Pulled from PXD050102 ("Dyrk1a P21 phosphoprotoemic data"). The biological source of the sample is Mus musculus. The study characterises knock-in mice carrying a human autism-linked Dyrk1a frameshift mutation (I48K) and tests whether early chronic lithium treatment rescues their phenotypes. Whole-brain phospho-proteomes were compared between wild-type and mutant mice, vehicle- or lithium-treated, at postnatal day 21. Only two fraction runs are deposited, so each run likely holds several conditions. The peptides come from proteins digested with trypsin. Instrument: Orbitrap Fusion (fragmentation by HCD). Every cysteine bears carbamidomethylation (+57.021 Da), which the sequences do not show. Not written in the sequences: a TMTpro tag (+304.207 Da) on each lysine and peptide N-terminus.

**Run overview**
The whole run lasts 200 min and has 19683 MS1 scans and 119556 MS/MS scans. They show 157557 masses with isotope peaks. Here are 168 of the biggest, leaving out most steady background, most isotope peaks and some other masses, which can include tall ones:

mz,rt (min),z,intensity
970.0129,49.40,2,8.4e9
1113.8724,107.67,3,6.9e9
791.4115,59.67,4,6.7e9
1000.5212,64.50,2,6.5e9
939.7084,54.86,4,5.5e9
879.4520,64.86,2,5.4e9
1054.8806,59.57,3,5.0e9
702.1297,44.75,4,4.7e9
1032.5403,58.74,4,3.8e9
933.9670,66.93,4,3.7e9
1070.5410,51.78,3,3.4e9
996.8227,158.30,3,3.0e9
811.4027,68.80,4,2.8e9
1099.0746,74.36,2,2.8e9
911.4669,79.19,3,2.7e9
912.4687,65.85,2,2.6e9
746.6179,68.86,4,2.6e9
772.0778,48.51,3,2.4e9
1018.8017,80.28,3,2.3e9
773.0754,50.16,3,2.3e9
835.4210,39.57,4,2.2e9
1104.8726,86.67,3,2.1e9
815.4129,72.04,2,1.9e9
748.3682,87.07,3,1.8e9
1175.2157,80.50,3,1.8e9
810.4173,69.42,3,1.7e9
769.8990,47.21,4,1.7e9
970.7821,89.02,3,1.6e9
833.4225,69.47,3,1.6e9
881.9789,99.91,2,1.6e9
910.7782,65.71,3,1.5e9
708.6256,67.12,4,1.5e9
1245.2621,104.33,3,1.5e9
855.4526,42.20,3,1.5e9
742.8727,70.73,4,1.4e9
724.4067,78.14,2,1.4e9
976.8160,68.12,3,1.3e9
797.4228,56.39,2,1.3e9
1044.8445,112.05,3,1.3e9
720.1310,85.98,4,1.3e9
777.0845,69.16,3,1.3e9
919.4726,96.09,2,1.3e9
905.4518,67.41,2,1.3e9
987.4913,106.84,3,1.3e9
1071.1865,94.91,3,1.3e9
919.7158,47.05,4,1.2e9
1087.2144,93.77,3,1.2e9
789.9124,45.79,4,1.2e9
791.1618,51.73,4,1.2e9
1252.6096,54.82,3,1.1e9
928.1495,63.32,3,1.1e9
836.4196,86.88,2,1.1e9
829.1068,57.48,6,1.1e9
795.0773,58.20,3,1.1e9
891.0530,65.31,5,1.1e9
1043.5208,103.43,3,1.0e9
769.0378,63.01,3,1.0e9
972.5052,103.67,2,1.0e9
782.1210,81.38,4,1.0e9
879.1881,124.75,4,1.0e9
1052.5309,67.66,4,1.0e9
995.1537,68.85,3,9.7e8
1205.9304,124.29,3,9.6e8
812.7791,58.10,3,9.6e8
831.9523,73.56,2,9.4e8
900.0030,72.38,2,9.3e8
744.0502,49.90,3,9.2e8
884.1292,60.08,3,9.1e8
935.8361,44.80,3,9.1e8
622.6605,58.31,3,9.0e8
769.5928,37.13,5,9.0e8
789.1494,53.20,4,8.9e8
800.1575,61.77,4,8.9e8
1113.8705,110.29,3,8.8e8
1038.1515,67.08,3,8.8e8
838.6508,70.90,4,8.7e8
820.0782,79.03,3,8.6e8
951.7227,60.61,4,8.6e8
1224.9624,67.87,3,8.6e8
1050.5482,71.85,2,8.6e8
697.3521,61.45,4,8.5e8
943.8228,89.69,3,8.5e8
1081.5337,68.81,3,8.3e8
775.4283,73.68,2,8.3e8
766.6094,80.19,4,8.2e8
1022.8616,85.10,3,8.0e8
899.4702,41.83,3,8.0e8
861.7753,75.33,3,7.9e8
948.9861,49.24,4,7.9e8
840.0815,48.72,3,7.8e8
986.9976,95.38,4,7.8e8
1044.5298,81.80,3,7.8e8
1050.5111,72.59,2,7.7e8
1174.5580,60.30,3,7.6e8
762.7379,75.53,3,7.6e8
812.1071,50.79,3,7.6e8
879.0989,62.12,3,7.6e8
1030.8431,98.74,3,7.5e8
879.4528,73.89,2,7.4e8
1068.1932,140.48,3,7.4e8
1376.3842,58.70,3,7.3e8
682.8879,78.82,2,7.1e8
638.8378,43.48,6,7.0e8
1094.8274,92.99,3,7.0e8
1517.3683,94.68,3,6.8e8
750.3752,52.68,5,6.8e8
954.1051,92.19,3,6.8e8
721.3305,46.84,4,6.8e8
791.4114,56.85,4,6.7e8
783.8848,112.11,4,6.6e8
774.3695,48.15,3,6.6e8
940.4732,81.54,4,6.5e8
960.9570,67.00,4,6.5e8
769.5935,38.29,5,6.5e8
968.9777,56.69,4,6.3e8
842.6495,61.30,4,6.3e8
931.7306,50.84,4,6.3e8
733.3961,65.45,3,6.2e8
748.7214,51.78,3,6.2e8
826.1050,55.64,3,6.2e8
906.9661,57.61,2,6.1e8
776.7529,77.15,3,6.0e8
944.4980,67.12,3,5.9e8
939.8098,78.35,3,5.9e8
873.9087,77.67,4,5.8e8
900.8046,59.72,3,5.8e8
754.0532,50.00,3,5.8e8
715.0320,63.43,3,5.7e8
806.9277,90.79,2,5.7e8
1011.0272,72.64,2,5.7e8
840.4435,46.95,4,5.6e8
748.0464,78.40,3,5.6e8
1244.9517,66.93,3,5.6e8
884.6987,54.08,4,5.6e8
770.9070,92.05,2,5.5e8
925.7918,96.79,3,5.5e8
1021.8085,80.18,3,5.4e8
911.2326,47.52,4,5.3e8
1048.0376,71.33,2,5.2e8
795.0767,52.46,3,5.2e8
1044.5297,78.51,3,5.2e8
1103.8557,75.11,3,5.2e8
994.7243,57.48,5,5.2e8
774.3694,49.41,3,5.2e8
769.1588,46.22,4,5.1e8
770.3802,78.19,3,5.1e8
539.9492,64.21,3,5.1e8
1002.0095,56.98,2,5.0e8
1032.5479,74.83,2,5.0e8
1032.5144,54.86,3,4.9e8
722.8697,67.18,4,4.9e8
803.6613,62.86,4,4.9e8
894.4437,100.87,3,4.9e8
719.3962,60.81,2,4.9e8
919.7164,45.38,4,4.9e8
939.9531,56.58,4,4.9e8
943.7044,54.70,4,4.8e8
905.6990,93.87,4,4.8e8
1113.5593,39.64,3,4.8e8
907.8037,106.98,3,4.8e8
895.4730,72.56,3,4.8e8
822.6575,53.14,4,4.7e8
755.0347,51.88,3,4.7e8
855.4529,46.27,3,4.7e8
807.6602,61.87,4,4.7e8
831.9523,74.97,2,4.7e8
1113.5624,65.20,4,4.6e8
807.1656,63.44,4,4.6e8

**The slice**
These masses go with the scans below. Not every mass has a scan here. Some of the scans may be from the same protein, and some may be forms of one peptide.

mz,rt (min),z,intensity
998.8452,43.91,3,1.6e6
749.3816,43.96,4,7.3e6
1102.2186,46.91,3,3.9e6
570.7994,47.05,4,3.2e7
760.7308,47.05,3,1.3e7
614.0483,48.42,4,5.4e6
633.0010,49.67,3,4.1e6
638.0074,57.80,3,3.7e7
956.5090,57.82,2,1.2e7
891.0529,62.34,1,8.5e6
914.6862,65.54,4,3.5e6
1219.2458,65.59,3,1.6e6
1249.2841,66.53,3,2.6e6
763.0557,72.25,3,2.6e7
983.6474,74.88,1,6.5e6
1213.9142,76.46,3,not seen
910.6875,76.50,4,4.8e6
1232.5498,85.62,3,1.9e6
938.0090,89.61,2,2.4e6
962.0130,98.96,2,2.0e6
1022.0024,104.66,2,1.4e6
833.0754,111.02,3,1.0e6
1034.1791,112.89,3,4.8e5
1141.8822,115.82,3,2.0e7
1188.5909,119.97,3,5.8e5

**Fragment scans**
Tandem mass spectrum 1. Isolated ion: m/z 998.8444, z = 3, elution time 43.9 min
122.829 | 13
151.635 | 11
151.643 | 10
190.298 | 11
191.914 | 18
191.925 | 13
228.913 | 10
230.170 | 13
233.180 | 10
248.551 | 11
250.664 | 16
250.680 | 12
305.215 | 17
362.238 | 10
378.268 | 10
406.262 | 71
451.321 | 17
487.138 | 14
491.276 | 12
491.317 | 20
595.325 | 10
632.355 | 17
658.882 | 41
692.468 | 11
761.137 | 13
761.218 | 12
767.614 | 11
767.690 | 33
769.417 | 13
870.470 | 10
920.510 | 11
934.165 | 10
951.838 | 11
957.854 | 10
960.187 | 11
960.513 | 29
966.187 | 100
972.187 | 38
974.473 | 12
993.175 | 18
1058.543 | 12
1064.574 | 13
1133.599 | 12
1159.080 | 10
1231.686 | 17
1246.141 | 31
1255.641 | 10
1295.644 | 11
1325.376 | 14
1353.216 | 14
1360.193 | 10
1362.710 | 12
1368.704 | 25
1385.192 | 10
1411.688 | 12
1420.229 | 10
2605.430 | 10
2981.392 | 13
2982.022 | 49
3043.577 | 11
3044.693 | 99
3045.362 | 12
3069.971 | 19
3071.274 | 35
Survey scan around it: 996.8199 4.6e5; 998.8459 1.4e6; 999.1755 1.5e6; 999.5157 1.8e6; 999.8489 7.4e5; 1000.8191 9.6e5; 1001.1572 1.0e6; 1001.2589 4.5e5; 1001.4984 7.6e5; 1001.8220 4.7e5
Interpretation: TPEHTSTPELNS(ph)PQRENLQK
How sure: 80%
Runners-up: another sequence or form - 20%
Protein: WD repeat and coiled-coil-containing protein (Wdcp, Q6NV72), if the peptide is right
Peaks accounted for: [(966.187, "prec-H3PO4 3+"), (406.262, "b(1)"), (658.882, "y(8) 2+"), (1246.141, "y(19)-H3PO4 2+"), (993.175, "prec-NH3 3+"), (632.355, "b(3)"), (451.321, "y(1)"), (305.215, "whole tag"), (1064.574, "y(16)-H3PO4 2+"), (769.417, "b(4)"), (1058.543, "b(7)"), (692.468, "y(3)"), (378.268, "a(1)"), (870.470, "b(5)")]

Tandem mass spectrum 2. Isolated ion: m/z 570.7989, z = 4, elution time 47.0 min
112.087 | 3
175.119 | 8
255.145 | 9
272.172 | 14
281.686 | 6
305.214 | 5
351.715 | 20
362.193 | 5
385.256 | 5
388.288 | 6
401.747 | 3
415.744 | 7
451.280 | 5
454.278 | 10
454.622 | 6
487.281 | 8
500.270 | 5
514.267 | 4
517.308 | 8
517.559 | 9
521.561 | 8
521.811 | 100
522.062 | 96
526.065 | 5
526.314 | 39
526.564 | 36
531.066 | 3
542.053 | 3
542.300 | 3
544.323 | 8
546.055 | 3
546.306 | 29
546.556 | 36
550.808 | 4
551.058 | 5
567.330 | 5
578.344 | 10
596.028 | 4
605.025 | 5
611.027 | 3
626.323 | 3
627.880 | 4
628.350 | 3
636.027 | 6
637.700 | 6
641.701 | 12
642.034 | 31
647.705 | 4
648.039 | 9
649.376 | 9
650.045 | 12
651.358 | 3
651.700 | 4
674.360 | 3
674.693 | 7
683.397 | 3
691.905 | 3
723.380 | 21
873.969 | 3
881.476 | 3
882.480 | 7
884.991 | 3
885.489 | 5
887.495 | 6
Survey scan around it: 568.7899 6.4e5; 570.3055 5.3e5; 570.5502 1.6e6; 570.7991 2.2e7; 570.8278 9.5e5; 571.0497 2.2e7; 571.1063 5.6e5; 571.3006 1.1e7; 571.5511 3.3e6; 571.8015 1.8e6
Interpretation: TRAS(ph)QVKPGDS(ph)LPR
How sure: 90%
Runners-up: T(ph)RASQVKPGDS(ph)LPR - 5%
The doubt is over which residue is modified.
Protein: Alpha-2A adrenergic receptor (Adra2a, Q01338)
Peaks accounted for (top candidate): [(546.556, "prec-H3PO4 4+ 13C"), (546.306, "prec-H3PO4 4+"), (723.380, "y(7)-H3PO4"), (351.715, "b(4)-H3PO4 2+"), (272.172, "y(2)"), (454.278, "y(4)-H3PO4"), (578.344, "y(8)-H3PO4 2+"), (255.145, "y(2)-NH3"), (175.119, "y(1)"), (487.281, "b(7) 3+"), (415.744, "b(5)-H3PO4 2+"), (281.686, "b(2) 2+"), (385.256, "y(3)"), (362.193, "y(7)-H3PO4 2+"), (305.214, "whole tag"), (627.880, "y(9)-H3PO4 2+"), (514.267, "b(6) 2+"), (691.905, "y(10)-H3PO4 2+"), (112.087, "R-NH3 immonium"), (626.323, "y(6)-H3PO4")]

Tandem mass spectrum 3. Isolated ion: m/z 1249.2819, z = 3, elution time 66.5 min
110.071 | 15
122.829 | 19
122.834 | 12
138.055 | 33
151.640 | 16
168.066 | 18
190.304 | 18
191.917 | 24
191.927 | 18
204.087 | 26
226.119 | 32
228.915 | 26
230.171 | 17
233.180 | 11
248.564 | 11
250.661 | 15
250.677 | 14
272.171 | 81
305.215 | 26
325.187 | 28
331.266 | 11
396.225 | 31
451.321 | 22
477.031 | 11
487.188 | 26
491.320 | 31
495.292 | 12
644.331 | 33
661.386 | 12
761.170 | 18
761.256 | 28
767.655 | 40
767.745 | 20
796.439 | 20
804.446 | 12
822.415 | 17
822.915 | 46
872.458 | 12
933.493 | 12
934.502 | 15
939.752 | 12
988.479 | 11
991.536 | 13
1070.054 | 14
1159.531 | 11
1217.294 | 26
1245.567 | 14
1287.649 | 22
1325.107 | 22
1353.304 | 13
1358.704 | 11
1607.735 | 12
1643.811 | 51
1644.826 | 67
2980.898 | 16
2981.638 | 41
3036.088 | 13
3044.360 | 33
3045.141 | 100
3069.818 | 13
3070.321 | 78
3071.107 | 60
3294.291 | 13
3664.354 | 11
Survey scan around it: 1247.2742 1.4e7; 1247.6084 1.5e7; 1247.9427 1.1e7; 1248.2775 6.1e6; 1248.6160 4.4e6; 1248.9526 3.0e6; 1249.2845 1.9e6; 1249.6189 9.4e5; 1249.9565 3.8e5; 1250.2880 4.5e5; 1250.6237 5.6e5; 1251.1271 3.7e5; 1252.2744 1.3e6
Interpretation: S(ph)SSLSAATSSQTNPQVAVPSTAPEQHSEEK selected as M+2
How sure: 20%
Runners-up: S(ph)SSLSAATSSQTNPQ(deam)VAVPSTAPEQHSEEK selected as M+1 - 20%; SSSLS(ph)AATSSQTNPQVAVPSTAPEQHSEEK selected as M+2 - 15%; S(ph)SSLSAATSSQTN(deam)PQVAVPSTAPEQHSEEK selected as M+1 - 10%; another sequence or form - 35%
Protein: Rho guanine nucleotide exchange factor 6 (Arhgef6, Q8K4I3), if the peptide is right
Peaks accounted for (top candidate): [(1644.826, "y(12) 13C"), (1643.811, "y(12)"), (822.915, "y(12) 2+ 13C"), (644.331, "y(8) 2+"), (305.215, "whole tag"), (451.321, "y(1)"), (1287.649, "y(8)"), (796.439, "y(4)"), (822.415, "y(12) 2+"), (110.071, "H immonium"), (934.502, "y(5) 13C"), (1245.567, "b(10)-H2O"), (991.536, "b(8)-H3PO4"), (933.493, "y(5)"), (661.386, "b(4)-H3PO4"), (988.479, "b(7)"), (1358.704, "y(9)")]

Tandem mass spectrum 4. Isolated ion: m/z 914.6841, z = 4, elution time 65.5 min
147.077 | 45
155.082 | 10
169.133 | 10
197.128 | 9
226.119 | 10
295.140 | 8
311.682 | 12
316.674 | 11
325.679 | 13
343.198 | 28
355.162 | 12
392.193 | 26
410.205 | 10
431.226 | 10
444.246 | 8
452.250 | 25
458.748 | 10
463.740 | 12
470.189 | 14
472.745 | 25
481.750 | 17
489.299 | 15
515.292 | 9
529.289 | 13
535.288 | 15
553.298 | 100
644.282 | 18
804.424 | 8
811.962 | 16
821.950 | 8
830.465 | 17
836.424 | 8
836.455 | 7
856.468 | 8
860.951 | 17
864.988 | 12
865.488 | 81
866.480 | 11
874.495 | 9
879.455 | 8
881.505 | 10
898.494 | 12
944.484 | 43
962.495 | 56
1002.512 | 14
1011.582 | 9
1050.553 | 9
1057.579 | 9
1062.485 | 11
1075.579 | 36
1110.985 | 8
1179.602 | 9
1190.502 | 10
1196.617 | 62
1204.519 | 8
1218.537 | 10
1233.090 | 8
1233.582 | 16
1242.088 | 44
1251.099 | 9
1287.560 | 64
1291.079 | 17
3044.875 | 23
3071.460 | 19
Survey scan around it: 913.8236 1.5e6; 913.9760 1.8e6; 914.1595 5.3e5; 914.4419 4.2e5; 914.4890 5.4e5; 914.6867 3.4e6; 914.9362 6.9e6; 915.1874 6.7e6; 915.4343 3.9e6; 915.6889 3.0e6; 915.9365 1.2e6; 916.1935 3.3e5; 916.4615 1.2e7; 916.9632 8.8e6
Interpretation: M(ox)TPPGGTLPGAEDVYGGSRDT(ph)PPHHGVQTPVQ
How sure: 60%
Runners-up: M(ox)TPPGGTLPGAEDVYGGS(ph)RDTPPHHGVQTPVQ - 30%
The doubt is over which residue is modified.
Protein: POU domain, class 3, transcription factor 2 (Pou3f2, P31360)
Peaks accounted for (top candidate): [(553.298, "b(2)"), (1196.617, "y(11)"), (962.495, "b(7)"), (147.077, "y(1)"), (1242.088, "y(24)-H3PO4 2+"), (944.484, "b(7)-H2O"), (1075.579, "b(8)"), (343.198, "y(3)"), (452.250, "b(1)"), (1291.079, "y(24) 2+"), (489.299, "b(2)-CH4SO"), (535.288, "b(2)-H2O"), (470.189, "int PGAED"), (1002.512, "y(9)"), (898.494, "b(7)-CH4SO"), (355.162, "int PGAE"), (155.082, "int PG"), (226.119, "int PGA"), (169.133, "int PV-CO"), (410.205, "int PPGGT"), (1011.582, "b(8)-CH4SO"), (197.128, "int PV"), (1179.602, "y(11)-NH3"), (804.424, "b(5)"), (444.246, "y(4)")]

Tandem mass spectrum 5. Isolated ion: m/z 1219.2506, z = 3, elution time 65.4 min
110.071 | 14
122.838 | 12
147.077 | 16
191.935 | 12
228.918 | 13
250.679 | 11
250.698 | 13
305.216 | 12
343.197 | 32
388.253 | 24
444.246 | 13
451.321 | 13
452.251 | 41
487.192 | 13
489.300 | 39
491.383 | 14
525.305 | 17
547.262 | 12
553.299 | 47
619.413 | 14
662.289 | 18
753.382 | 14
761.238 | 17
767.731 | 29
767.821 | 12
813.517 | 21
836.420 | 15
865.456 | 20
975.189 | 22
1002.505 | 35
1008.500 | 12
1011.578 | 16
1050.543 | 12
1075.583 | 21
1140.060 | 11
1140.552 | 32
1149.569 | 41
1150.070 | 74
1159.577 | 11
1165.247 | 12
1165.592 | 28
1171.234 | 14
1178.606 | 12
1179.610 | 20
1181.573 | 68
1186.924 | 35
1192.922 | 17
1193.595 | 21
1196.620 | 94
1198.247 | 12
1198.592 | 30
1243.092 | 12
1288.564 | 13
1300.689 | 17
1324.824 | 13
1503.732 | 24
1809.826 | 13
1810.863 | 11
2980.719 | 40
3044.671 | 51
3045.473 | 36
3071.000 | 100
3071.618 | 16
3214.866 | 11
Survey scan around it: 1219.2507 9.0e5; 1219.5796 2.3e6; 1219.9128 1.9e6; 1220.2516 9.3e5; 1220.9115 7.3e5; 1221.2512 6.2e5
Interpretation: M(ox)TPPGGTLPGAEDVYGGSRDT(ph)PPHHGVQTPVQ
How sure: 90%
Protein: POU domain, class 3, transcription factor 2 (Pou3f2, P31360)
Peaks accounted for: [(1196.620, "y(11)"), (1181.573, "b(21)-H3PO4 2+"), (553.299, "b(2)"), (452.251, "b(1)"), (489.300, "b(2)-CH4SO"), (1002.505, "y(9)"), (343.197, "y(3)"), (1075.583, "b(8)"), (865.456, "y(8)"), (525.305, "a(2)"), (1300.689, "b(11)"), (147.077, "y(1)"), (1011.578, "b(8)-CH4SO"), (110.071, "H immonium"), (444.246, "y(4)"), (305.216, "whole tag"), (1178.606, "y(11)-H2O"), (1140.060, "b(20) 2+")]

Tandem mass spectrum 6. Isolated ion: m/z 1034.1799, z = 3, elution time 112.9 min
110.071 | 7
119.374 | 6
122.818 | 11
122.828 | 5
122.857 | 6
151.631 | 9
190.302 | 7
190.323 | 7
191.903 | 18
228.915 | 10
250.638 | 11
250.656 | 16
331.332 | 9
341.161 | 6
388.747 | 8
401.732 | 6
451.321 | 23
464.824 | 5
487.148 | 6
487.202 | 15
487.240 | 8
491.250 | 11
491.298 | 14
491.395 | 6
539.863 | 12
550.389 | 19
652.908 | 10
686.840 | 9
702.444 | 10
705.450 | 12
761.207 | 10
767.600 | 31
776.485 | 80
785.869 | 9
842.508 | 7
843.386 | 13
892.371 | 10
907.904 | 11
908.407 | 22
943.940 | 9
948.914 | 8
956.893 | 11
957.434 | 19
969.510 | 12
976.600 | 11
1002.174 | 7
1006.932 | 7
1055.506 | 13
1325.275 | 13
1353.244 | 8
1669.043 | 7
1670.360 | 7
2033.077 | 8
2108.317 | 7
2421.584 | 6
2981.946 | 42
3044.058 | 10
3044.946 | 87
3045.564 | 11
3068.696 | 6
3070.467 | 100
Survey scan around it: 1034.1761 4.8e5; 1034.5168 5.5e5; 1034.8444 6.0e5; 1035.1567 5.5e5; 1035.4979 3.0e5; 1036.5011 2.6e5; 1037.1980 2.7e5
Interpretation: LSSLHGDDQDS(ph)EDEVLTVPEVK
How sure: 99%
Protein: Cation-independent mannose-6-phosphate receptor (Igf2r, Q07113)
Peaks accounted for: [(776.485, "y(4)"), (451.321, "y(1)"), (908.407, "b(14)-H3PO4 2+ 13C"), (957.434, "b(15)-H3PO4 2+"), (550.389, "y(2)"), (843.386, "b(13)-H3PO4 2+"), (705.450, "b(4)"), (976.600, "y(6)"), (956.893, "b(14) 2+"), (907.904, "b(14)-H3PO4 2+"), (892.371, "b(13) 2+"), (686.840, "b(10) 2+"), (785.869, "b(12)-H3PO4 2+"), (388.747, "y(4) 2+"), (110.071, "H immonium"), (842.508, "b(5)")]

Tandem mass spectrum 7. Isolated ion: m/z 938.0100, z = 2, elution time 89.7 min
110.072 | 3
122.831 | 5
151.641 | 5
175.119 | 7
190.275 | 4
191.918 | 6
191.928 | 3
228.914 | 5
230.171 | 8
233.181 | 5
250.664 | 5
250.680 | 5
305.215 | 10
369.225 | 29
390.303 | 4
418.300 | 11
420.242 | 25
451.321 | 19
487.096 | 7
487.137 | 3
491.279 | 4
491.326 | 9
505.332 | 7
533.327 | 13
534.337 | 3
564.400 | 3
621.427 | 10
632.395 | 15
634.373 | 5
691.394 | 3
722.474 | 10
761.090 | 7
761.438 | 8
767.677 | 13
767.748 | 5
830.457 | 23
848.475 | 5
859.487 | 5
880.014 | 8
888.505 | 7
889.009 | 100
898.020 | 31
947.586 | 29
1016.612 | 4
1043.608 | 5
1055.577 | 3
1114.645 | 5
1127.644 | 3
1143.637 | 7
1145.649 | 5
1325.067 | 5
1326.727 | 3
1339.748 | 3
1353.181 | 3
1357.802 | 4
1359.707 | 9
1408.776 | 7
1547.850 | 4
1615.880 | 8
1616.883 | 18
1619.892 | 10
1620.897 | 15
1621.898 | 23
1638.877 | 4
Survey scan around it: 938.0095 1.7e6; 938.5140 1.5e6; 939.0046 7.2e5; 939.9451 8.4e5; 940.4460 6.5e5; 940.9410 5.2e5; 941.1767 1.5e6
Interpretation: DIVES(ph)PGATGLK
How sure: 99%
Protein: Transmembrane protein 130 (Tmem130, Q6NXM3)
Peaks accounted for: [(947.586, "y(7)"), (420.242, "b(1)"), (830.457, "b(5)-H3PO4"), (451.321, "y(1)"), (632.395, "b(3)"), (533.327, "b(2)"), (722.474, "y(4)"), (621.427, "y(3)"), (305.215, "whole tag"), (761.438, "b(4)"), (505.332, "a(2)"), (1145.649, "y(9)-H3PO4"), (1016.612, "y(8)-H3PO4"), (1357.802, "y(11)-H3PO4"), (1326.727, "b(11)-H3PO4"), (564.400, "y(2)"), (1055.577, "b(8)-H3PO4")]

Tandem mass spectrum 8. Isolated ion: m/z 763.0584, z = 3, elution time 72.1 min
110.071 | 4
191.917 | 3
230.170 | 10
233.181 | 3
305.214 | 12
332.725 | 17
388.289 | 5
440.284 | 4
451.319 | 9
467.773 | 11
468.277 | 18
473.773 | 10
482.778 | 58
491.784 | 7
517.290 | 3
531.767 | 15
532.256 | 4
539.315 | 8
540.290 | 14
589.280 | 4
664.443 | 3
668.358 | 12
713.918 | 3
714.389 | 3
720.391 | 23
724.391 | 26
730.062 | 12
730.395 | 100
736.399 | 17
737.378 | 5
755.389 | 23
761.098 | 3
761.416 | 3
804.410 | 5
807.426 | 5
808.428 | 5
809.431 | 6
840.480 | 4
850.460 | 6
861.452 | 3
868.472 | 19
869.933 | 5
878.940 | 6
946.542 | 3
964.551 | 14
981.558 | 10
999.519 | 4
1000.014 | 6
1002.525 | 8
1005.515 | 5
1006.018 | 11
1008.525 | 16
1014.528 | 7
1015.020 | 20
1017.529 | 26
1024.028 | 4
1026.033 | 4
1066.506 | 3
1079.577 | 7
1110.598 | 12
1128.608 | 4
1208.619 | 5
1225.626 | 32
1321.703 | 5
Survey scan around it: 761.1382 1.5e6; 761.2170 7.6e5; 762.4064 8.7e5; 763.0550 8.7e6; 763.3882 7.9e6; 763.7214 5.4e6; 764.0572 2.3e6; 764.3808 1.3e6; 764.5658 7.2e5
Interpretation: YAESILENGS(ph)SSGRK selected as M+1
How sure: 90%
Protein: HECT domain E3 ubiquitin protein ligase 4 (Hectd4, E9Q2E4)
Peaks accounted for: [(730.395, "prec-H3PO4 3+ 13C"), (482.778, "y(7)-H3PO4 2+"), (755.389, "b(4)"), (868.472, "b(5)"), (468.277, "b(1)"), (332.725, "y(3) 2+"), (531.767, "y(7) 2+"), (964.551, "y(7)-H3PO4"), (305.214, "whole tag"), (668.358, "b(3)"), (730.062, "prec-H3PO4 3+"), (1110.598, "b(7)"), (981.558, "b(6)"), (451.319, "y(1)"), (539.315, "b(2)"), (850.460, "b(5)-H2O"), (737.378, "b(4)-H2O"), (440.284, "a(1)"), (840.480, "a(5)"), (664.443, "y(3)")]

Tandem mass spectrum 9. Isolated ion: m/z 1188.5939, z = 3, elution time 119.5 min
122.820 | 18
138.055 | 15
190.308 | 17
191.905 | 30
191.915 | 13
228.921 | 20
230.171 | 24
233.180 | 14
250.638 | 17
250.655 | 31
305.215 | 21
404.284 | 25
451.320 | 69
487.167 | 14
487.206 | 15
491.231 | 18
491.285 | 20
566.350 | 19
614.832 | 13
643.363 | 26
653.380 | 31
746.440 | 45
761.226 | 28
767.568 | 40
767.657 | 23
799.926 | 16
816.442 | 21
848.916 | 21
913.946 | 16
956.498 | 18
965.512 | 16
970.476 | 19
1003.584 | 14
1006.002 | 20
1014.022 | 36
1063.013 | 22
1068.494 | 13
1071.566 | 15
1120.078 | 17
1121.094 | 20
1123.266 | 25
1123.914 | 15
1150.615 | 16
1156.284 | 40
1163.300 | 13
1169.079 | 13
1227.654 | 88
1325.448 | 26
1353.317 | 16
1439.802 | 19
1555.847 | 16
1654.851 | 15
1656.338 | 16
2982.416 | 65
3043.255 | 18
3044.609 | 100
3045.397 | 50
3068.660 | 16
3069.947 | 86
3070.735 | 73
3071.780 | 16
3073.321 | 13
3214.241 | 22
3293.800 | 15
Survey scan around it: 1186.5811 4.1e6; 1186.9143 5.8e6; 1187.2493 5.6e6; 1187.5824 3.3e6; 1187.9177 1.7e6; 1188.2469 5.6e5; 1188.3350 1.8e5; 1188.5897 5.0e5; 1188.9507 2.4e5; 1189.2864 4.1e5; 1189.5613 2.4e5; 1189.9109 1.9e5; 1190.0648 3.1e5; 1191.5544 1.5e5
Interpretation: unknown

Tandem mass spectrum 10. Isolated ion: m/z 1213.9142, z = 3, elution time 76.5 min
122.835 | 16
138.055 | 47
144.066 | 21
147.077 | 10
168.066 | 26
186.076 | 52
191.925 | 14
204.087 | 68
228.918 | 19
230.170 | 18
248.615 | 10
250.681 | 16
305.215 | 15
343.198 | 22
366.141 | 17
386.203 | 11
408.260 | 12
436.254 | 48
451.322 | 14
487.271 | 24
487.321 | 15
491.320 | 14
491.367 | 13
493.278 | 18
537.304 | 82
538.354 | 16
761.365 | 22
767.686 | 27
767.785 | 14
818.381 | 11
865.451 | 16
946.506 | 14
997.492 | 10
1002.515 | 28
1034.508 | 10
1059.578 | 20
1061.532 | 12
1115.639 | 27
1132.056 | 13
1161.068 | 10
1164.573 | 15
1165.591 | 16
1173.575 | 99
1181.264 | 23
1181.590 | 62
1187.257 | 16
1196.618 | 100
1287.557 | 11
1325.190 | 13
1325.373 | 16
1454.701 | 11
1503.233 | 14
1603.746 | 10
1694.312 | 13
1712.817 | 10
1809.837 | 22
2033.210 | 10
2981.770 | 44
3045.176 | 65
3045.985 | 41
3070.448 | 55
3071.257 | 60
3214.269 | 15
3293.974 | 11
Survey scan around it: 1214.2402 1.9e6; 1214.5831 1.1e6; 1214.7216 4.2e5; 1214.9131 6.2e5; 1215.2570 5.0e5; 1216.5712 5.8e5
Against scan 5, the neutral mass is about 16.01 Da lighter. Recurring here: that scan's y(1), y(3), y(8), y(9) and y(11). Shifted by that mass, divided by the ion's charge: that scan's b(8) to 1059.578, b(20) 2+ to 1132.056.
Interpretation: MTPPGGTLPGAEDVYGGSRDT(ph)PPHHGVQTPVQ
How sure: 90%
Protein: POU domain, class 3, transcription factor 2 (Pou3f2, P31360)
Peaks accounted for: [(1196.618, "y(11)"), (1173.575, "b(21)-H3PO4 2+"), (537.304, "b(2)"), (1181.590, "prec-H3PO4 3+ 13C"), (436.254, "b(1)"), (1002.515, "y(9)"), (1181.264, "prec-H3PO4 3+"), (343.198, "y(3)"), (1059.578, "b(8)"), (865.451, "y(8)"), (305.215, "whole tag"), (946.506, "b(7)"), (1503.233, "y(30)-H3PO4 2+"), (1132.056, "b(20) 2+"), (408.260, "a(1)"), (1454.701, "y(29)-H3PO4 2+"), (386.203, "int GVQT"), (147.077, "y(1)")]

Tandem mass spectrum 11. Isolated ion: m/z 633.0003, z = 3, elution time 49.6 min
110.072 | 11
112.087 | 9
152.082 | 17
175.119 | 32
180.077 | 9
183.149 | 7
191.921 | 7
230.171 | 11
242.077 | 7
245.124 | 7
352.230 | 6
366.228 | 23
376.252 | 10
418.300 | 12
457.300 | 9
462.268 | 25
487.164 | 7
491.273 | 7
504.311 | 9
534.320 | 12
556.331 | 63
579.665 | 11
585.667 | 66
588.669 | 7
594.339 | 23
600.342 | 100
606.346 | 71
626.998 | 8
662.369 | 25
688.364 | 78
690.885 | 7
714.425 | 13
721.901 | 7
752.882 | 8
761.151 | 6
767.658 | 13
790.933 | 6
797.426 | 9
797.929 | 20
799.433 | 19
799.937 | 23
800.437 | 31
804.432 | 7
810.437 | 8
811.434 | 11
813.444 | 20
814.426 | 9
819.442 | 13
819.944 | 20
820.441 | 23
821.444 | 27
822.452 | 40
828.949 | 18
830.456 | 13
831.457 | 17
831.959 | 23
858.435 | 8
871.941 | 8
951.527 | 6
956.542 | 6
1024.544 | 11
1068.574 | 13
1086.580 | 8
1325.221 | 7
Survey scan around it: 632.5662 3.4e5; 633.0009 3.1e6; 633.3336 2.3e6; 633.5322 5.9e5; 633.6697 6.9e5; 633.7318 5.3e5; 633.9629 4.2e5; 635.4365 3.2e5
Interpretation: AAGARPLTS(ph)PESLSR
How sure: 95%
Protein: Large proline-rich protein BAG6 (Bag6, Q9Z1R2)
Peaks accounted for: [(600.342, "prec-H3PO4 3+"), (688.364, "y(6)"), (556.331, "b(9)-H3PO4 2+"), (175.119, "y(1)"), (462.268, "y(4)"), (366.228, "b(5) 2+"), (1068.574, "y(10)-H3PO4"), (714.425, "b(5)-NH3"), (376.252, "b(1)"), (504.311, "b(3)"), (112.087, "R-NH3 immonium"), (752.882, "b(12)-H2O 2+"), (626.998, "prec-H2O 3+"), (858.435, "y(8)-H3PO4"), (245.124, "y(2)-NH3")]

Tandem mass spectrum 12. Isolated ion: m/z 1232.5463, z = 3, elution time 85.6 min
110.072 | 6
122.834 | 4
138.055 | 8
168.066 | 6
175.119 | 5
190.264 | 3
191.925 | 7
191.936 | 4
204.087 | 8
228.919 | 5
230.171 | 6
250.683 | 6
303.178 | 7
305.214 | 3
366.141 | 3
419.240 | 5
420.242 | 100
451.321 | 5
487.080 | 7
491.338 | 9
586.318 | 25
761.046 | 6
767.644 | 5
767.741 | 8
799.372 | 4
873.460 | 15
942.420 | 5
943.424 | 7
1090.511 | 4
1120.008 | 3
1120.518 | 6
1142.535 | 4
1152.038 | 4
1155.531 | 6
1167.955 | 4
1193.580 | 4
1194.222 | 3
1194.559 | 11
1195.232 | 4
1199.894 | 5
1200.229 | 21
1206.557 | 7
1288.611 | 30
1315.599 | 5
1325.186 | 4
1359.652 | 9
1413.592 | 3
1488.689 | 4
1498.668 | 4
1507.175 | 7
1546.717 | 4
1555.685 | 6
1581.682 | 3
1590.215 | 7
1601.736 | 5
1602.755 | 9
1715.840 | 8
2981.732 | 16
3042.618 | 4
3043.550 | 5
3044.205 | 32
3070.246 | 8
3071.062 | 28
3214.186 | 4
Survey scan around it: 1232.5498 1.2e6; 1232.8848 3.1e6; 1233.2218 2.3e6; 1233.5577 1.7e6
Interpretation: DPS(ph)PASQGSSDHGSATDLGGQAPTGCPSSWLGAR
How sure: 75%
Runners-up: DPSPAS(ph)QGSSDHGSATDLGGQAPTGCPSSWLGAR - 5%; another sequence or form - 20%
The doubt is over which residue is modified.
Protein: Protein Dok-7 (Dok7, Q18PE0), if the peptide is right
Peaks accounted for (top candidate): [(420.242, "b(1)"), (1288.611, "y(12)"), (586.318, "b(3)-H3PO4"), (873.460, "y(8)"), (1359.652, "y(13)"), (303.178, "y(3)"), (110.072, "H immonium"), (1155.531, "b(22)-H3PO4 2+"), (1120.518, "b(21)-H3PO4 2+ 13C"), (942.420, "b(17)-H3PO4 2+"), (175.119, "y(1)"), (1199.894, "prec-H3PO4 3+"), (1090.511, "y(10)"), (1498.668, "b(29)-H3PO4 2+"), (1413.592, "b(11)"), (305.214, "whole tag"), (1581.682, "y(32)-NH3 2+"), (1120.008, "b(21)-H3PO4 2+")]

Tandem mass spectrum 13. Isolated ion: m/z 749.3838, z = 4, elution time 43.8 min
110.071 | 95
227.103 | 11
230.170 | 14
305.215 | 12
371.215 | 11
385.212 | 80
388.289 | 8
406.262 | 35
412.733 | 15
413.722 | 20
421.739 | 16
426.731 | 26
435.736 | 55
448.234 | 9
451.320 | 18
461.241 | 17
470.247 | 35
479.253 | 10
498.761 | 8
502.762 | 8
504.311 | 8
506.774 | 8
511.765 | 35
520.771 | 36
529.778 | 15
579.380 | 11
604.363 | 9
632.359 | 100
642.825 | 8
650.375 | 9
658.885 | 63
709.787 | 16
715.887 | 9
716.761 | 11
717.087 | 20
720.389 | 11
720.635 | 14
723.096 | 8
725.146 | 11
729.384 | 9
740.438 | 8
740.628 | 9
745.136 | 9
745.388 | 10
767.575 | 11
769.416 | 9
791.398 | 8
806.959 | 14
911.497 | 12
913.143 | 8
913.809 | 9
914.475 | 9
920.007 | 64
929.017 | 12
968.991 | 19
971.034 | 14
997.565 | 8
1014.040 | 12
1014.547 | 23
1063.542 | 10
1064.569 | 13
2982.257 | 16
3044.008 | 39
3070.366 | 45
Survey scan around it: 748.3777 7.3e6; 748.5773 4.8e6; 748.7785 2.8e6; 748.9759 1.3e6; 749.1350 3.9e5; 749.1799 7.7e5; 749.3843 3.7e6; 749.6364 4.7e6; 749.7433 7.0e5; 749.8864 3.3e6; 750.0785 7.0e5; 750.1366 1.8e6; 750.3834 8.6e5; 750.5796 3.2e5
Interpretation: TPEHTSTPELNS(ph)PQRENLQK
How sure: 99%
Protein: WD repeat and coiled-coil-containing protein (Wdcp, Q6NV72)
Peaks accounted for: [(632.359, "b(3)"), (110.071, "H immonium"), (385.212, "b(4) 2+"), (920.007, "y(13)-H3PO4 2+"), (658.885, "y(8) 2+"), (435.736, "b(5) 2+"), (520.771, "b(7)-H2O 2+"), (406.262, "b(1)"), (470.247, "b(6)-H2O 2+"), (426.731, "b(5)-H2O 2+"), (1014.547, "y(15)-H3PO4 2+ 13C"), (968.991, "y(13) 2+"), (451.320, "y(1)"), (529.778, "b(7) 2+"), (806.959, "y(11)-H3PO4 2+"), (1064.569, "y(16)-H3PO4 2+"), (1014.040, "y(15)-H3PO4 2+"), (305.215, "whole tag"), (579.380, "y(2)"), (227.103, "int PE"), (479.253, "b(6) 2+"), (745.388, "prec-NH3 4+ 13C"), (650.375, "y(8)-NH3 2+"), (604.363, "a(3)"), (769.416, "b(4)"), (745.136, "prec-NH3 4+"), (642.825, "b(9) 2+")]

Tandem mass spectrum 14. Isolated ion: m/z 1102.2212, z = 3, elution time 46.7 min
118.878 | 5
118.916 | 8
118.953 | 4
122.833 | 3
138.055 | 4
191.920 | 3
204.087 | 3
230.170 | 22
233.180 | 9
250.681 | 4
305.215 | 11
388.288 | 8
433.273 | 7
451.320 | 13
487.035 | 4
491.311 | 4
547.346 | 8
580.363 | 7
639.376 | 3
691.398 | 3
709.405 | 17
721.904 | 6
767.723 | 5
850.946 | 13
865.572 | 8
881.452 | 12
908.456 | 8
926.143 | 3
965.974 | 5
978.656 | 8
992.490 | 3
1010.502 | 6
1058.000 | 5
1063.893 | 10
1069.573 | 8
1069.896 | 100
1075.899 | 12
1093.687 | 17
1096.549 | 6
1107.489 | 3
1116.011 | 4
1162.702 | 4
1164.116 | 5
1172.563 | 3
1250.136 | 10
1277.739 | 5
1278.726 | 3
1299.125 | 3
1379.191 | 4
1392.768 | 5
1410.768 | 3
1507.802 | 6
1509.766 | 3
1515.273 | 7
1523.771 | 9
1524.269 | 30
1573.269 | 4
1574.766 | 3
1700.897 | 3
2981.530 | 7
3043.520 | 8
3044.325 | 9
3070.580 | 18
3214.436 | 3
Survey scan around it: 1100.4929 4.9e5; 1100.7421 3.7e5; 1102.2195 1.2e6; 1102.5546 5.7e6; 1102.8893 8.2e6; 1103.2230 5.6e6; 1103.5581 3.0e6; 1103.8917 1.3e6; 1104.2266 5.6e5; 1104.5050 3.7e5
Interpretation: TEGENCT(ph)VLDAQAGFSFDLSLLTK
How sure: 35%
Runners-up: TEGENCTVLDAQAGFS(ph)FDLSLLTK - 20%; another sequence or form - 45%
The doubt is over which residue is modified.
Protein: Cation-independent mannose-6-phosphate receptor (Igf2r, Q07113), if the peptide is right
Peaks accounted for (top candidate): [(1093.687, "y(7)"), (451.320, "y(1)"), (305.215, "whole tag"), (547.346, "y(7) 2+"), (978.656, "y(6)"), (865.572, "y(5)"), (1096.549, "prec-NH3 3+")]

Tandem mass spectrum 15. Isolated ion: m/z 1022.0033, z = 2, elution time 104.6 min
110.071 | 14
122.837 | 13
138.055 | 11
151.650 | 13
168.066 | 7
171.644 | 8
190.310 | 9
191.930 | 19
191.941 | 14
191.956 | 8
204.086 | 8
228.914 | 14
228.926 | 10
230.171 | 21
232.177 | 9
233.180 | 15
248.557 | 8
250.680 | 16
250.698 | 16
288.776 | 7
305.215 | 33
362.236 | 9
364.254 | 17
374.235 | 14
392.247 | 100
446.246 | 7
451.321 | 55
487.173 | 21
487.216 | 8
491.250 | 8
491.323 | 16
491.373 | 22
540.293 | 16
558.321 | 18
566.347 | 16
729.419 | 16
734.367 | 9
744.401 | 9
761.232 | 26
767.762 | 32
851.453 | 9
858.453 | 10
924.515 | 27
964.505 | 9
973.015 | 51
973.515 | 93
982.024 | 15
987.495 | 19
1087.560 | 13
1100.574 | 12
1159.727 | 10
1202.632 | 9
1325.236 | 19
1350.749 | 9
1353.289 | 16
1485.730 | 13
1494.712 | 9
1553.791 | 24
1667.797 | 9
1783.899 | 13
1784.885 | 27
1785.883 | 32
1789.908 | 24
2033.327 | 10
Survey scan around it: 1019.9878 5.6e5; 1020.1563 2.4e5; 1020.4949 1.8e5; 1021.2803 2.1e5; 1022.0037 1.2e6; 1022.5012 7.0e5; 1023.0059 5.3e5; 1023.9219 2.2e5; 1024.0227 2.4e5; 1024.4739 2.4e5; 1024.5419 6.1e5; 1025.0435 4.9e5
Interpretation: SPS(ph)WTIEEYDK
How sure: 90%
Runners-up: SPSWT(ph)IEEYDK - 5%
The doubt is over which residue is modified.
Protein: Major intrinsically disordered NOTCH2-binding receptor 1-like homolog (Minar2, Q8C4X7)
Peaks accounted for (top candidate): [(392.247, "b(1)"), (973.515, "prec-H3PO4 2+ 13C"), (451.321, "y(1)"), (973.015, "prec-H3PO4 2+"), (305.215, "whole tag"), (1553.791, "y(10)-H3PO4"), (987.495, "y(5)"), (558.321, "b(3)-H3PO4"), (364.254, "a(1)"), (566.347, "y(2)"), (1100.574, "y(6)"), (858.453, "y(4)"), (1494.712, "b(10)-H3PO4"), (744.401, "b(4)-H3PO4")]

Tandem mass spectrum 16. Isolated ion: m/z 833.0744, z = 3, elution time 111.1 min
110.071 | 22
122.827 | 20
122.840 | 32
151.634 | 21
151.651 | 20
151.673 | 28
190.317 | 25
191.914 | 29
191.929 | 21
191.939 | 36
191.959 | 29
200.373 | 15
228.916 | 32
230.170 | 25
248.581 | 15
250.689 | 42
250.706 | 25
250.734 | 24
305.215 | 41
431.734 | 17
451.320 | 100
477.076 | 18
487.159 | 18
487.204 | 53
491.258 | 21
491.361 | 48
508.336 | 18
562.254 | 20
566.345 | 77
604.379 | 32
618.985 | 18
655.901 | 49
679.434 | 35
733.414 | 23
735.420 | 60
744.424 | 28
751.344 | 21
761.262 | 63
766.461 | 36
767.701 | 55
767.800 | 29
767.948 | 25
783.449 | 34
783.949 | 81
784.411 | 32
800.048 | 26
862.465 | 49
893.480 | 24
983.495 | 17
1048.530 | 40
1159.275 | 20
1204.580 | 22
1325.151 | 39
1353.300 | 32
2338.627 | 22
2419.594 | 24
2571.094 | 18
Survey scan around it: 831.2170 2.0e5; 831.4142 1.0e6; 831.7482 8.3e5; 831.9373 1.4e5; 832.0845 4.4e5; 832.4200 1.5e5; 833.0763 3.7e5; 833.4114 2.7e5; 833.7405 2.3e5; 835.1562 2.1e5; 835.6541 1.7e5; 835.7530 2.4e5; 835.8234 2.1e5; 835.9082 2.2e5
Interpretation: WLEEADSSSGS(ph)PTSIDK
How sure: 35%
Runners-up: WLEEADS(ph)SSGSPTSIDK - 20%; WLEEADSS(ph)SGSPTSIDK - 15%; WLEEADSSSGSPT(ph)SIDK - 15%
The doubt is over which residue is modified.
Protein: POU domain, class 3, transcription factor 2 (Pou3f2, P31360)
Peaks accounted for (top candidate): [(451.320, "y(1)"), (566.345, "y(2)"), (862.465, "b(4)"), (305.215, "whole tag"), (1048.530, "b(6)"), (766.461, "y(4)"), (679.434, "y(3)"), (604.379, "b(2)"), (733.414, "b(3)"), (1204.580, "b(8)-H2O")]

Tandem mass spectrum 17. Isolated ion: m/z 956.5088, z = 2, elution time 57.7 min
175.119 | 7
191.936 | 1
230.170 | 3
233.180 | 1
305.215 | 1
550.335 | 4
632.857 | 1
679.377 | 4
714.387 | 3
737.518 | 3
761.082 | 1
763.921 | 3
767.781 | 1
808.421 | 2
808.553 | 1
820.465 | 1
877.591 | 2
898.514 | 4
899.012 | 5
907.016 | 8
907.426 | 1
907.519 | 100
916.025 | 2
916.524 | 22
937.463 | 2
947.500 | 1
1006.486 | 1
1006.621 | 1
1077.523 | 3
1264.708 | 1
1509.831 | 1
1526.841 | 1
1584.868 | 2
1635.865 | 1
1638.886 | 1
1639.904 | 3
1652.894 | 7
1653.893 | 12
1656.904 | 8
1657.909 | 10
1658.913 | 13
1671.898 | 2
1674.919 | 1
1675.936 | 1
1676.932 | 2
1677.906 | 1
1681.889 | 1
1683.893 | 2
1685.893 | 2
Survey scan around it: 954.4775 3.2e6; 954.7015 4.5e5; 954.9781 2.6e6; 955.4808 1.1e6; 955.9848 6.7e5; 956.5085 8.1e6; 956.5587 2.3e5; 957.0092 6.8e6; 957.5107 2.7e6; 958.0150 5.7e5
Interpretation: KAS(ph)EEEYVIR
How sure: 99%
Protein: Rho guanine nucleotide exchange factor 6 (Arhgef6, Q8K4I3)
Peaks accounted for: [(907.519, "prec-H3PO4 2+"), (175.119, "y(1)"), (550.335, "y(4)"), (679.377, "y(5)"), (737.518, "b(1)"), (1077.523, "y(9)-H3PO4"), (763.921, "b(8)-H3PO4 2+"), (1639.904, "b(9)-H3PO4"), (714.387, "b(7)-H3PO4 2+"), (937.463, "y(7)"), (808.421, "y(6)"), (305.215, "whole tag"), (808.553, "b(2)"), (820.465, "b(9)-H3PO4 2+"), (1006.486, "y(8)-H3PO4"), (1006.621, "b(4)-H3PO4"), (947.500, "prec-H2O 2+"), (1264.708, "b(6)-H3PO4"), (632.857, "b(6)-H3PO4 2+"), (1526.841, "b(8)-H3PO4")]

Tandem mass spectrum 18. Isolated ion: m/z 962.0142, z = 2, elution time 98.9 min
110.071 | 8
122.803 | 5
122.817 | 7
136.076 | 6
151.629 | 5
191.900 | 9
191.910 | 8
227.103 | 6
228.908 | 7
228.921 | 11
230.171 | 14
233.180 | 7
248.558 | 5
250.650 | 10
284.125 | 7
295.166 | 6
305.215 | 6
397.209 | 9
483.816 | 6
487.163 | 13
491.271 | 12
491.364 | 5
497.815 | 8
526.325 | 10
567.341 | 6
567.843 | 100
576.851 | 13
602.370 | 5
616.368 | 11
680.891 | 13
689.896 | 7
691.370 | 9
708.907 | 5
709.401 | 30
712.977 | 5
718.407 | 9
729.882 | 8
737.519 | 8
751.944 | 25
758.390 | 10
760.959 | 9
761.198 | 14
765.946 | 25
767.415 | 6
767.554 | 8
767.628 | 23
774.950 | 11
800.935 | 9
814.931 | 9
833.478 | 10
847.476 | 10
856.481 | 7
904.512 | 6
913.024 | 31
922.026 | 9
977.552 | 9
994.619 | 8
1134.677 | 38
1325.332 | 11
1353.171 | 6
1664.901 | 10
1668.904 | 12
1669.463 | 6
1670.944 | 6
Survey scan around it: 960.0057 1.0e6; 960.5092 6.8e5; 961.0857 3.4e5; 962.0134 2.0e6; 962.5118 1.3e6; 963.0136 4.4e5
Interpretation: KQEGT(ph)PEGLYL
How sure: 99%
Protein: 26S proteasome regulatory subunit 4 (Psmc1, P62192)
Peaks accounted for: [(567.843, "b(5)-H3PO4 2+"), (1134.677, "b(5)-H3PO4"), (913.024, "prec-H3PO4 2+"), (709.401, "b(8)-H3PO4 2+"), (765.946, "b(9)-H3PO4 2+"), (680.891, "b(7)-H3PO4 2+"), (616.368, "b(6)-H3PO4 2+"), (847.476, "b(10)-H3PO4 2+"), (758.390, "b(8) 2+"), (814.931, "b(9) 2+"), (691.370, "y(6)"), (397.209, "int PEGL"), (737.519, "b(1)"), (994.619, "b(3)"), (729.882, "b(7) 2+"), (284.125, "int PEG"), (295.166, "y(2)"), (136.076, "Y immonium"), (227.103, "int PE"), (305.215, "whole tag")]

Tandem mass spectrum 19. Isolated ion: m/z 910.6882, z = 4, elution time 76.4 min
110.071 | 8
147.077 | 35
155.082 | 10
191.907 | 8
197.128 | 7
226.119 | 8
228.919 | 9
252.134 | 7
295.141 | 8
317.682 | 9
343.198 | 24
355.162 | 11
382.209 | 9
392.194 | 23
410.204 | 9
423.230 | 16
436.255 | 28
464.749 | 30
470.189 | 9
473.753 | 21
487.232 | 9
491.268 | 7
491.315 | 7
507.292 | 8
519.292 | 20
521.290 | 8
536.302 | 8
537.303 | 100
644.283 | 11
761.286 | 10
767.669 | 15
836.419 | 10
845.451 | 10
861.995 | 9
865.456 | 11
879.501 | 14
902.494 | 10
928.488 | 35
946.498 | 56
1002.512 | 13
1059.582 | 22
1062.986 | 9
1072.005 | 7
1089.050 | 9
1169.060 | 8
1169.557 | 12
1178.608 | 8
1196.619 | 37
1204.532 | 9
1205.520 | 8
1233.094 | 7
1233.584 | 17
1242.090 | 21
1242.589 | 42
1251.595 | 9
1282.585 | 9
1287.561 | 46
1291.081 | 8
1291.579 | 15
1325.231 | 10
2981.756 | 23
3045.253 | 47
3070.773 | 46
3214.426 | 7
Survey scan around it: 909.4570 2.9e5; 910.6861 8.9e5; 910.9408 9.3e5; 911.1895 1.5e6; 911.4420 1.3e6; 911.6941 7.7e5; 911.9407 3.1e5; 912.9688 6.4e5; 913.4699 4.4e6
Same neutral mass as scan 10, at another charge and at about the same time. Shared peaks include scan 10's b(2), b(7), b(8), y(1), y(3), y(8), y(9) and y(11).
Interpretation: MTPPGGTLPGAEDVYGGSRDT(ph)PPHHGVQTPVQ
How sure: 70%
Runners-up: MTPPGGTLPGAEDVYGGS(ph)RDTPPHHGVQTPVQ - 20%; another sequence or form - 10%
The doubt is over which residue is modified.
Protein: POU domain, class 3, transcription factor 2 (Pou3f2, P31360)
Peaks accounted for (top candidate): [(537.303, "b(2)"), (946.498, "b(7)"), (1242.589, "y(24)-H3PO4 2+ 13C"), (1196.619, "y(11)"), (147.077, "y(1)"), (928.488, "b(7)-H2O"), (436.255, "b(1)"), (343.198, "y(3)"), (1059.582, "b(8)"), (1242.090, "y(24)-H3PO4 2+"), (519.292, "b(2)-H2O"), (1291.579, "y(24) 2+ 13C"), (1002.512, "y(9)"), (355.162, "int PGAE"), (865.456, "y(8)"), (155.082, "int PG"), (845.451, "b(6)"), (410.204, "int PPGGT"), (470.189, "int PGAED"), (1291.081, "y(24) 2+"), (226.119, "int PGA"), (110.071, "H immonium"), (1205.520, "y(22)-NH3 2+"), (1178.608, "y(11)-H2O"), (197.128, "int PV"), (252.134, "int PPG")]

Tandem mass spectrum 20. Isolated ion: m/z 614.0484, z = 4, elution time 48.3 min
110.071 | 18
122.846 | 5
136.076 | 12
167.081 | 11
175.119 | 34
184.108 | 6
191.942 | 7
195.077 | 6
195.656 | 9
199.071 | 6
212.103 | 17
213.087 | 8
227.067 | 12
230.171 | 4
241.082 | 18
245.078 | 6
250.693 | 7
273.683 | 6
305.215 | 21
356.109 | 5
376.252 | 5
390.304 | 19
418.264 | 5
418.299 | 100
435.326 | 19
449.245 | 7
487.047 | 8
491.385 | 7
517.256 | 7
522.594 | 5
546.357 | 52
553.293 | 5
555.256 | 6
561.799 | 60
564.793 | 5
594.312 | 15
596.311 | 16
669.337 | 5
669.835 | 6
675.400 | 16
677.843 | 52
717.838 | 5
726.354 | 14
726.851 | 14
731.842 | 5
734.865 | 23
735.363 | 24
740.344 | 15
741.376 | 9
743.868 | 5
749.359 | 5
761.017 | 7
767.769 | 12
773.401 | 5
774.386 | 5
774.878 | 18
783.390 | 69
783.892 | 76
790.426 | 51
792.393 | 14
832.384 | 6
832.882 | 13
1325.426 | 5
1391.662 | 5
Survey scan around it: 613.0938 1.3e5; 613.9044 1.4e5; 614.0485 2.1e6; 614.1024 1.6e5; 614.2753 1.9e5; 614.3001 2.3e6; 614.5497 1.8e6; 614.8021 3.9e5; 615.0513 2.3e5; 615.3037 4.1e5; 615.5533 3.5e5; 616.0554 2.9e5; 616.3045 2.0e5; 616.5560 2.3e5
Interpretation: LQEDPNYS(ph)PQRFPNAHR
How sure: 99%
Protein: Large proline-rich protein BAG6 (Bag6, Q9Z1R2)
Peaks accounted for: [(418.299, "b(1)"), (783.892, "y(13)-H3PO4 2+ 13C"), (783.390, "y(13)-H3PO4 2+"), (561.799, "y(9) 2+"), (677.843, "y(11)-H3PO4 2+"), (546.357, "b(2)"), (790.426, "b(4)"), (175.119, "y(1)"), (735.363, "y(12)-H3PO4 2+ 13C"), (734.865, "y(12)-H3PO4 2+"), (305.215, "whole tag"), (390.304, "a(1)"), (110.071, "H immonium"), (212.103, "int PN"), (596.311, "y(10)-H3PO4 2+"), (675.400, "b(3)"), (594.312, "y(5)"), (136.076, "Y immonium"), (227.067, "int ED-H2O"), (741.376, "y(6)"), (213.087, "int DP"), (449.245, "y(7) 2+"), (245.078, "int ED"), (555.256, "y(13) 3+"), (832.384, "y(13) 2+"), (184.108, "int PN-CO"), (773.401, "b(4)-NH3")]

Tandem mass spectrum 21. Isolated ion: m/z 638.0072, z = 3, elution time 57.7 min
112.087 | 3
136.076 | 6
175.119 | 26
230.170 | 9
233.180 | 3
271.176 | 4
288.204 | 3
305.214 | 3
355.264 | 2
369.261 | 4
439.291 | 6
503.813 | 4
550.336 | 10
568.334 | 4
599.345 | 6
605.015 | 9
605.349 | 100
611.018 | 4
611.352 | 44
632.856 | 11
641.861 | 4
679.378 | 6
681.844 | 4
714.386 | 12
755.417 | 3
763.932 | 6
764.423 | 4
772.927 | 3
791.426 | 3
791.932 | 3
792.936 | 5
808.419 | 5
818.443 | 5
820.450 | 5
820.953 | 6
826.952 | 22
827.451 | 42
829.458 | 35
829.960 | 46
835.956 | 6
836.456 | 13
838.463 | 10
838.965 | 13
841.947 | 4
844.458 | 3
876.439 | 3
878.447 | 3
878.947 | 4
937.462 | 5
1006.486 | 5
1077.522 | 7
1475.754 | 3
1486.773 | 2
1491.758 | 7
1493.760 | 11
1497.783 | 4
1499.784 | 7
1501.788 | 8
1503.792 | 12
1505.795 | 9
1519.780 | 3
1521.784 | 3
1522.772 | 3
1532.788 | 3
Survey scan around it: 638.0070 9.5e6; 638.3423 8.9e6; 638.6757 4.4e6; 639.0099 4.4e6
Same neutral mass as scan 17, in a different charge state and at about the same time. The peaks in common include scan 17's y(1), y(4), y(5), y(6) and y(7).
Interpretation: KAS(ph)EEEYVIR
How sure: 99%
Protein: Rho guanine nucleotide exchange factor 6 (Arhgef6, Q8K4I3)
Peaks accounted for: [(605.349, "prec-H3PO4 3+"), (175.119, "y(1)"), (714.386, "b(7)-H3PO4 2+"), (632.856, "b(6)-H3PO4 2+"), (550.336, "y(4)"), (1077.522, "y(9)-H3PO4"), (439.291, "b(3)-H3PO4 2+"), (136.076, "Y immonium"), (679.378, "y(5)"), (937.462, "y(7)"), (1006.486, "y(8)-H3PO4"), (808.419, "y(6)"), (369.261, "b(1) 2+"), (271.176, "y(2)-NH3"), (681.844, "b(6) 2+"), (568.334, "b(5)-H3PO4 2+"), (503.813, "b(4)-H3PO4 2+"), (305.214, "whole tag"), (112.087, "R-NH3 immonium"), (288.204, "y(2)")]

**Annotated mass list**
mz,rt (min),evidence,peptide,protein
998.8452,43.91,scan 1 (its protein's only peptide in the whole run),TPEHTSTPELNS(ph)PQRENLQK (uncertain),"Wdcp, if the peptide is right (rests on one peptide)"
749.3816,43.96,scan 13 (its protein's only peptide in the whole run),TPEHTSTPELNS(ph)PQRENLQK,Wdcp (rests on one peptide)
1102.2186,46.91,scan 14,TEGENCT(ph)VLDAQAGFSFDLSLLTK (only a guess),"Igf2r, if the peptide is right"
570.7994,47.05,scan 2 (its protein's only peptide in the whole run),TRAS(ph)QVKPGDS(ph)LPR (site uncertain),Adra2a (rests on one peptide)
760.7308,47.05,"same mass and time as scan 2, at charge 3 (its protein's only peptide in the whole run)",TRAS(ph)QVKPGDS(ph)LPR (site uncertain),Adra2a (rests on one peptide)
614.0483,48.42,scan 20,LQEDPNYS(ph)PQRFPNAHR,Bag6
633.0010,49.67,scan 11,AAGARPLTS(ph)PESLSR,Bag6
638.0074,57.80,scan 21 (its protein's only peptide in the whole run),KAS(ph)EEEYVIR,Arhgef6 (rests on one peptide)
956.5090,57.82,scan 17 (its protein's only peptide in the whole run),KAS(ph)EEEYVIR,Arhgef6 (rests on one peptide)
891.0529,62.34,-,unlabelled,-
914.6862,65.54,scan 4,M(ox)TPPGGTLPGAEDVYGGSRDT(ph)PPHHGVQTPVQ (site uncertain),Pou3f2
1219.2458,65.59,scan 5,M(ox)TPPGGTLPGAEDVYGGSRDT(ph)PPHHGVQTPVQ,Pou3f2
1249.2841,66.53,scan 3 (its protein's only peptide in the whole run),S(ph)SSLSAATSSQTNPQVAVPSTAPEQHSEEK selected as M+2 (only a guess),"Arhgef6, if the peptide is right (rests on one peptide)"
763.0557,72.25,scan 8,YAESILENGS(ph)SSGRK selected as M+1,Hectd4
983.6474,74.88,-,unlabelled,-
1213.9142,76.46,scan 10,MTPPGGTLPGAEDVYGGSRDT(ph)PPHHGVQTPVQ,Pou3f2
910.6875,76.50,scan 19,MTPPGGTLPGAEDVYGGSRDT(ph)PPHHGVQTPVQ (site uncertain),Pou3f2
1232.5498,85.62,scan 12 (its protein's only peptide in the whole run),DPS(ph)PASQGSSDHGSATDLGGQAPTGCPSSWLGAR (uncertain),"Dok7, if the peptide is right (rests on one peptide)"
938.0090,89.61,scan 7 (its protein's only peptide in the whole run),DIVES(ph)PGATGLK,Tmem130 (rests on one peptide)
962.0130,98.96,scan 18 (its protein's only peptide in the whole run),KQEGT(ph)PEGLYL,Psmc1 (rests on one peptide)
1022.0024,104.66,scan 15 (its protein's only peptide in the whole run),SPS(ph)WTIEEYDK (site uncertain),Minar2 (rests on one peptide)
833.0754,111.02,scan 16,WLEEADSSSGS(ph)PTSIDK (site uncertain),Pou3f2
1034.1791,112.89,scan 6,LSSLHGDDQDS(ph)EDEVLTVPEVK,Igf2r
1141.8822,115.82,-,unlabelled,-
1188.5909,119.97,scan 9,unlabelled,-

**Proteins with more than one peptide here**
- Scans 4, 5, 10, 16 and 19: 2 peptides of POU domain, class 3, transcription factor 2 (Pou3f2, P31360). These scans cover residues 333-349 and 414-445 of its 445 residues.
- Scans 11 and 20: 2 peptides of Large proline-rich protein BAG6 (Bag6, Q9Z1R2). These scans cover residues 1095-1109 and 1132-1148 of its 1154 residues.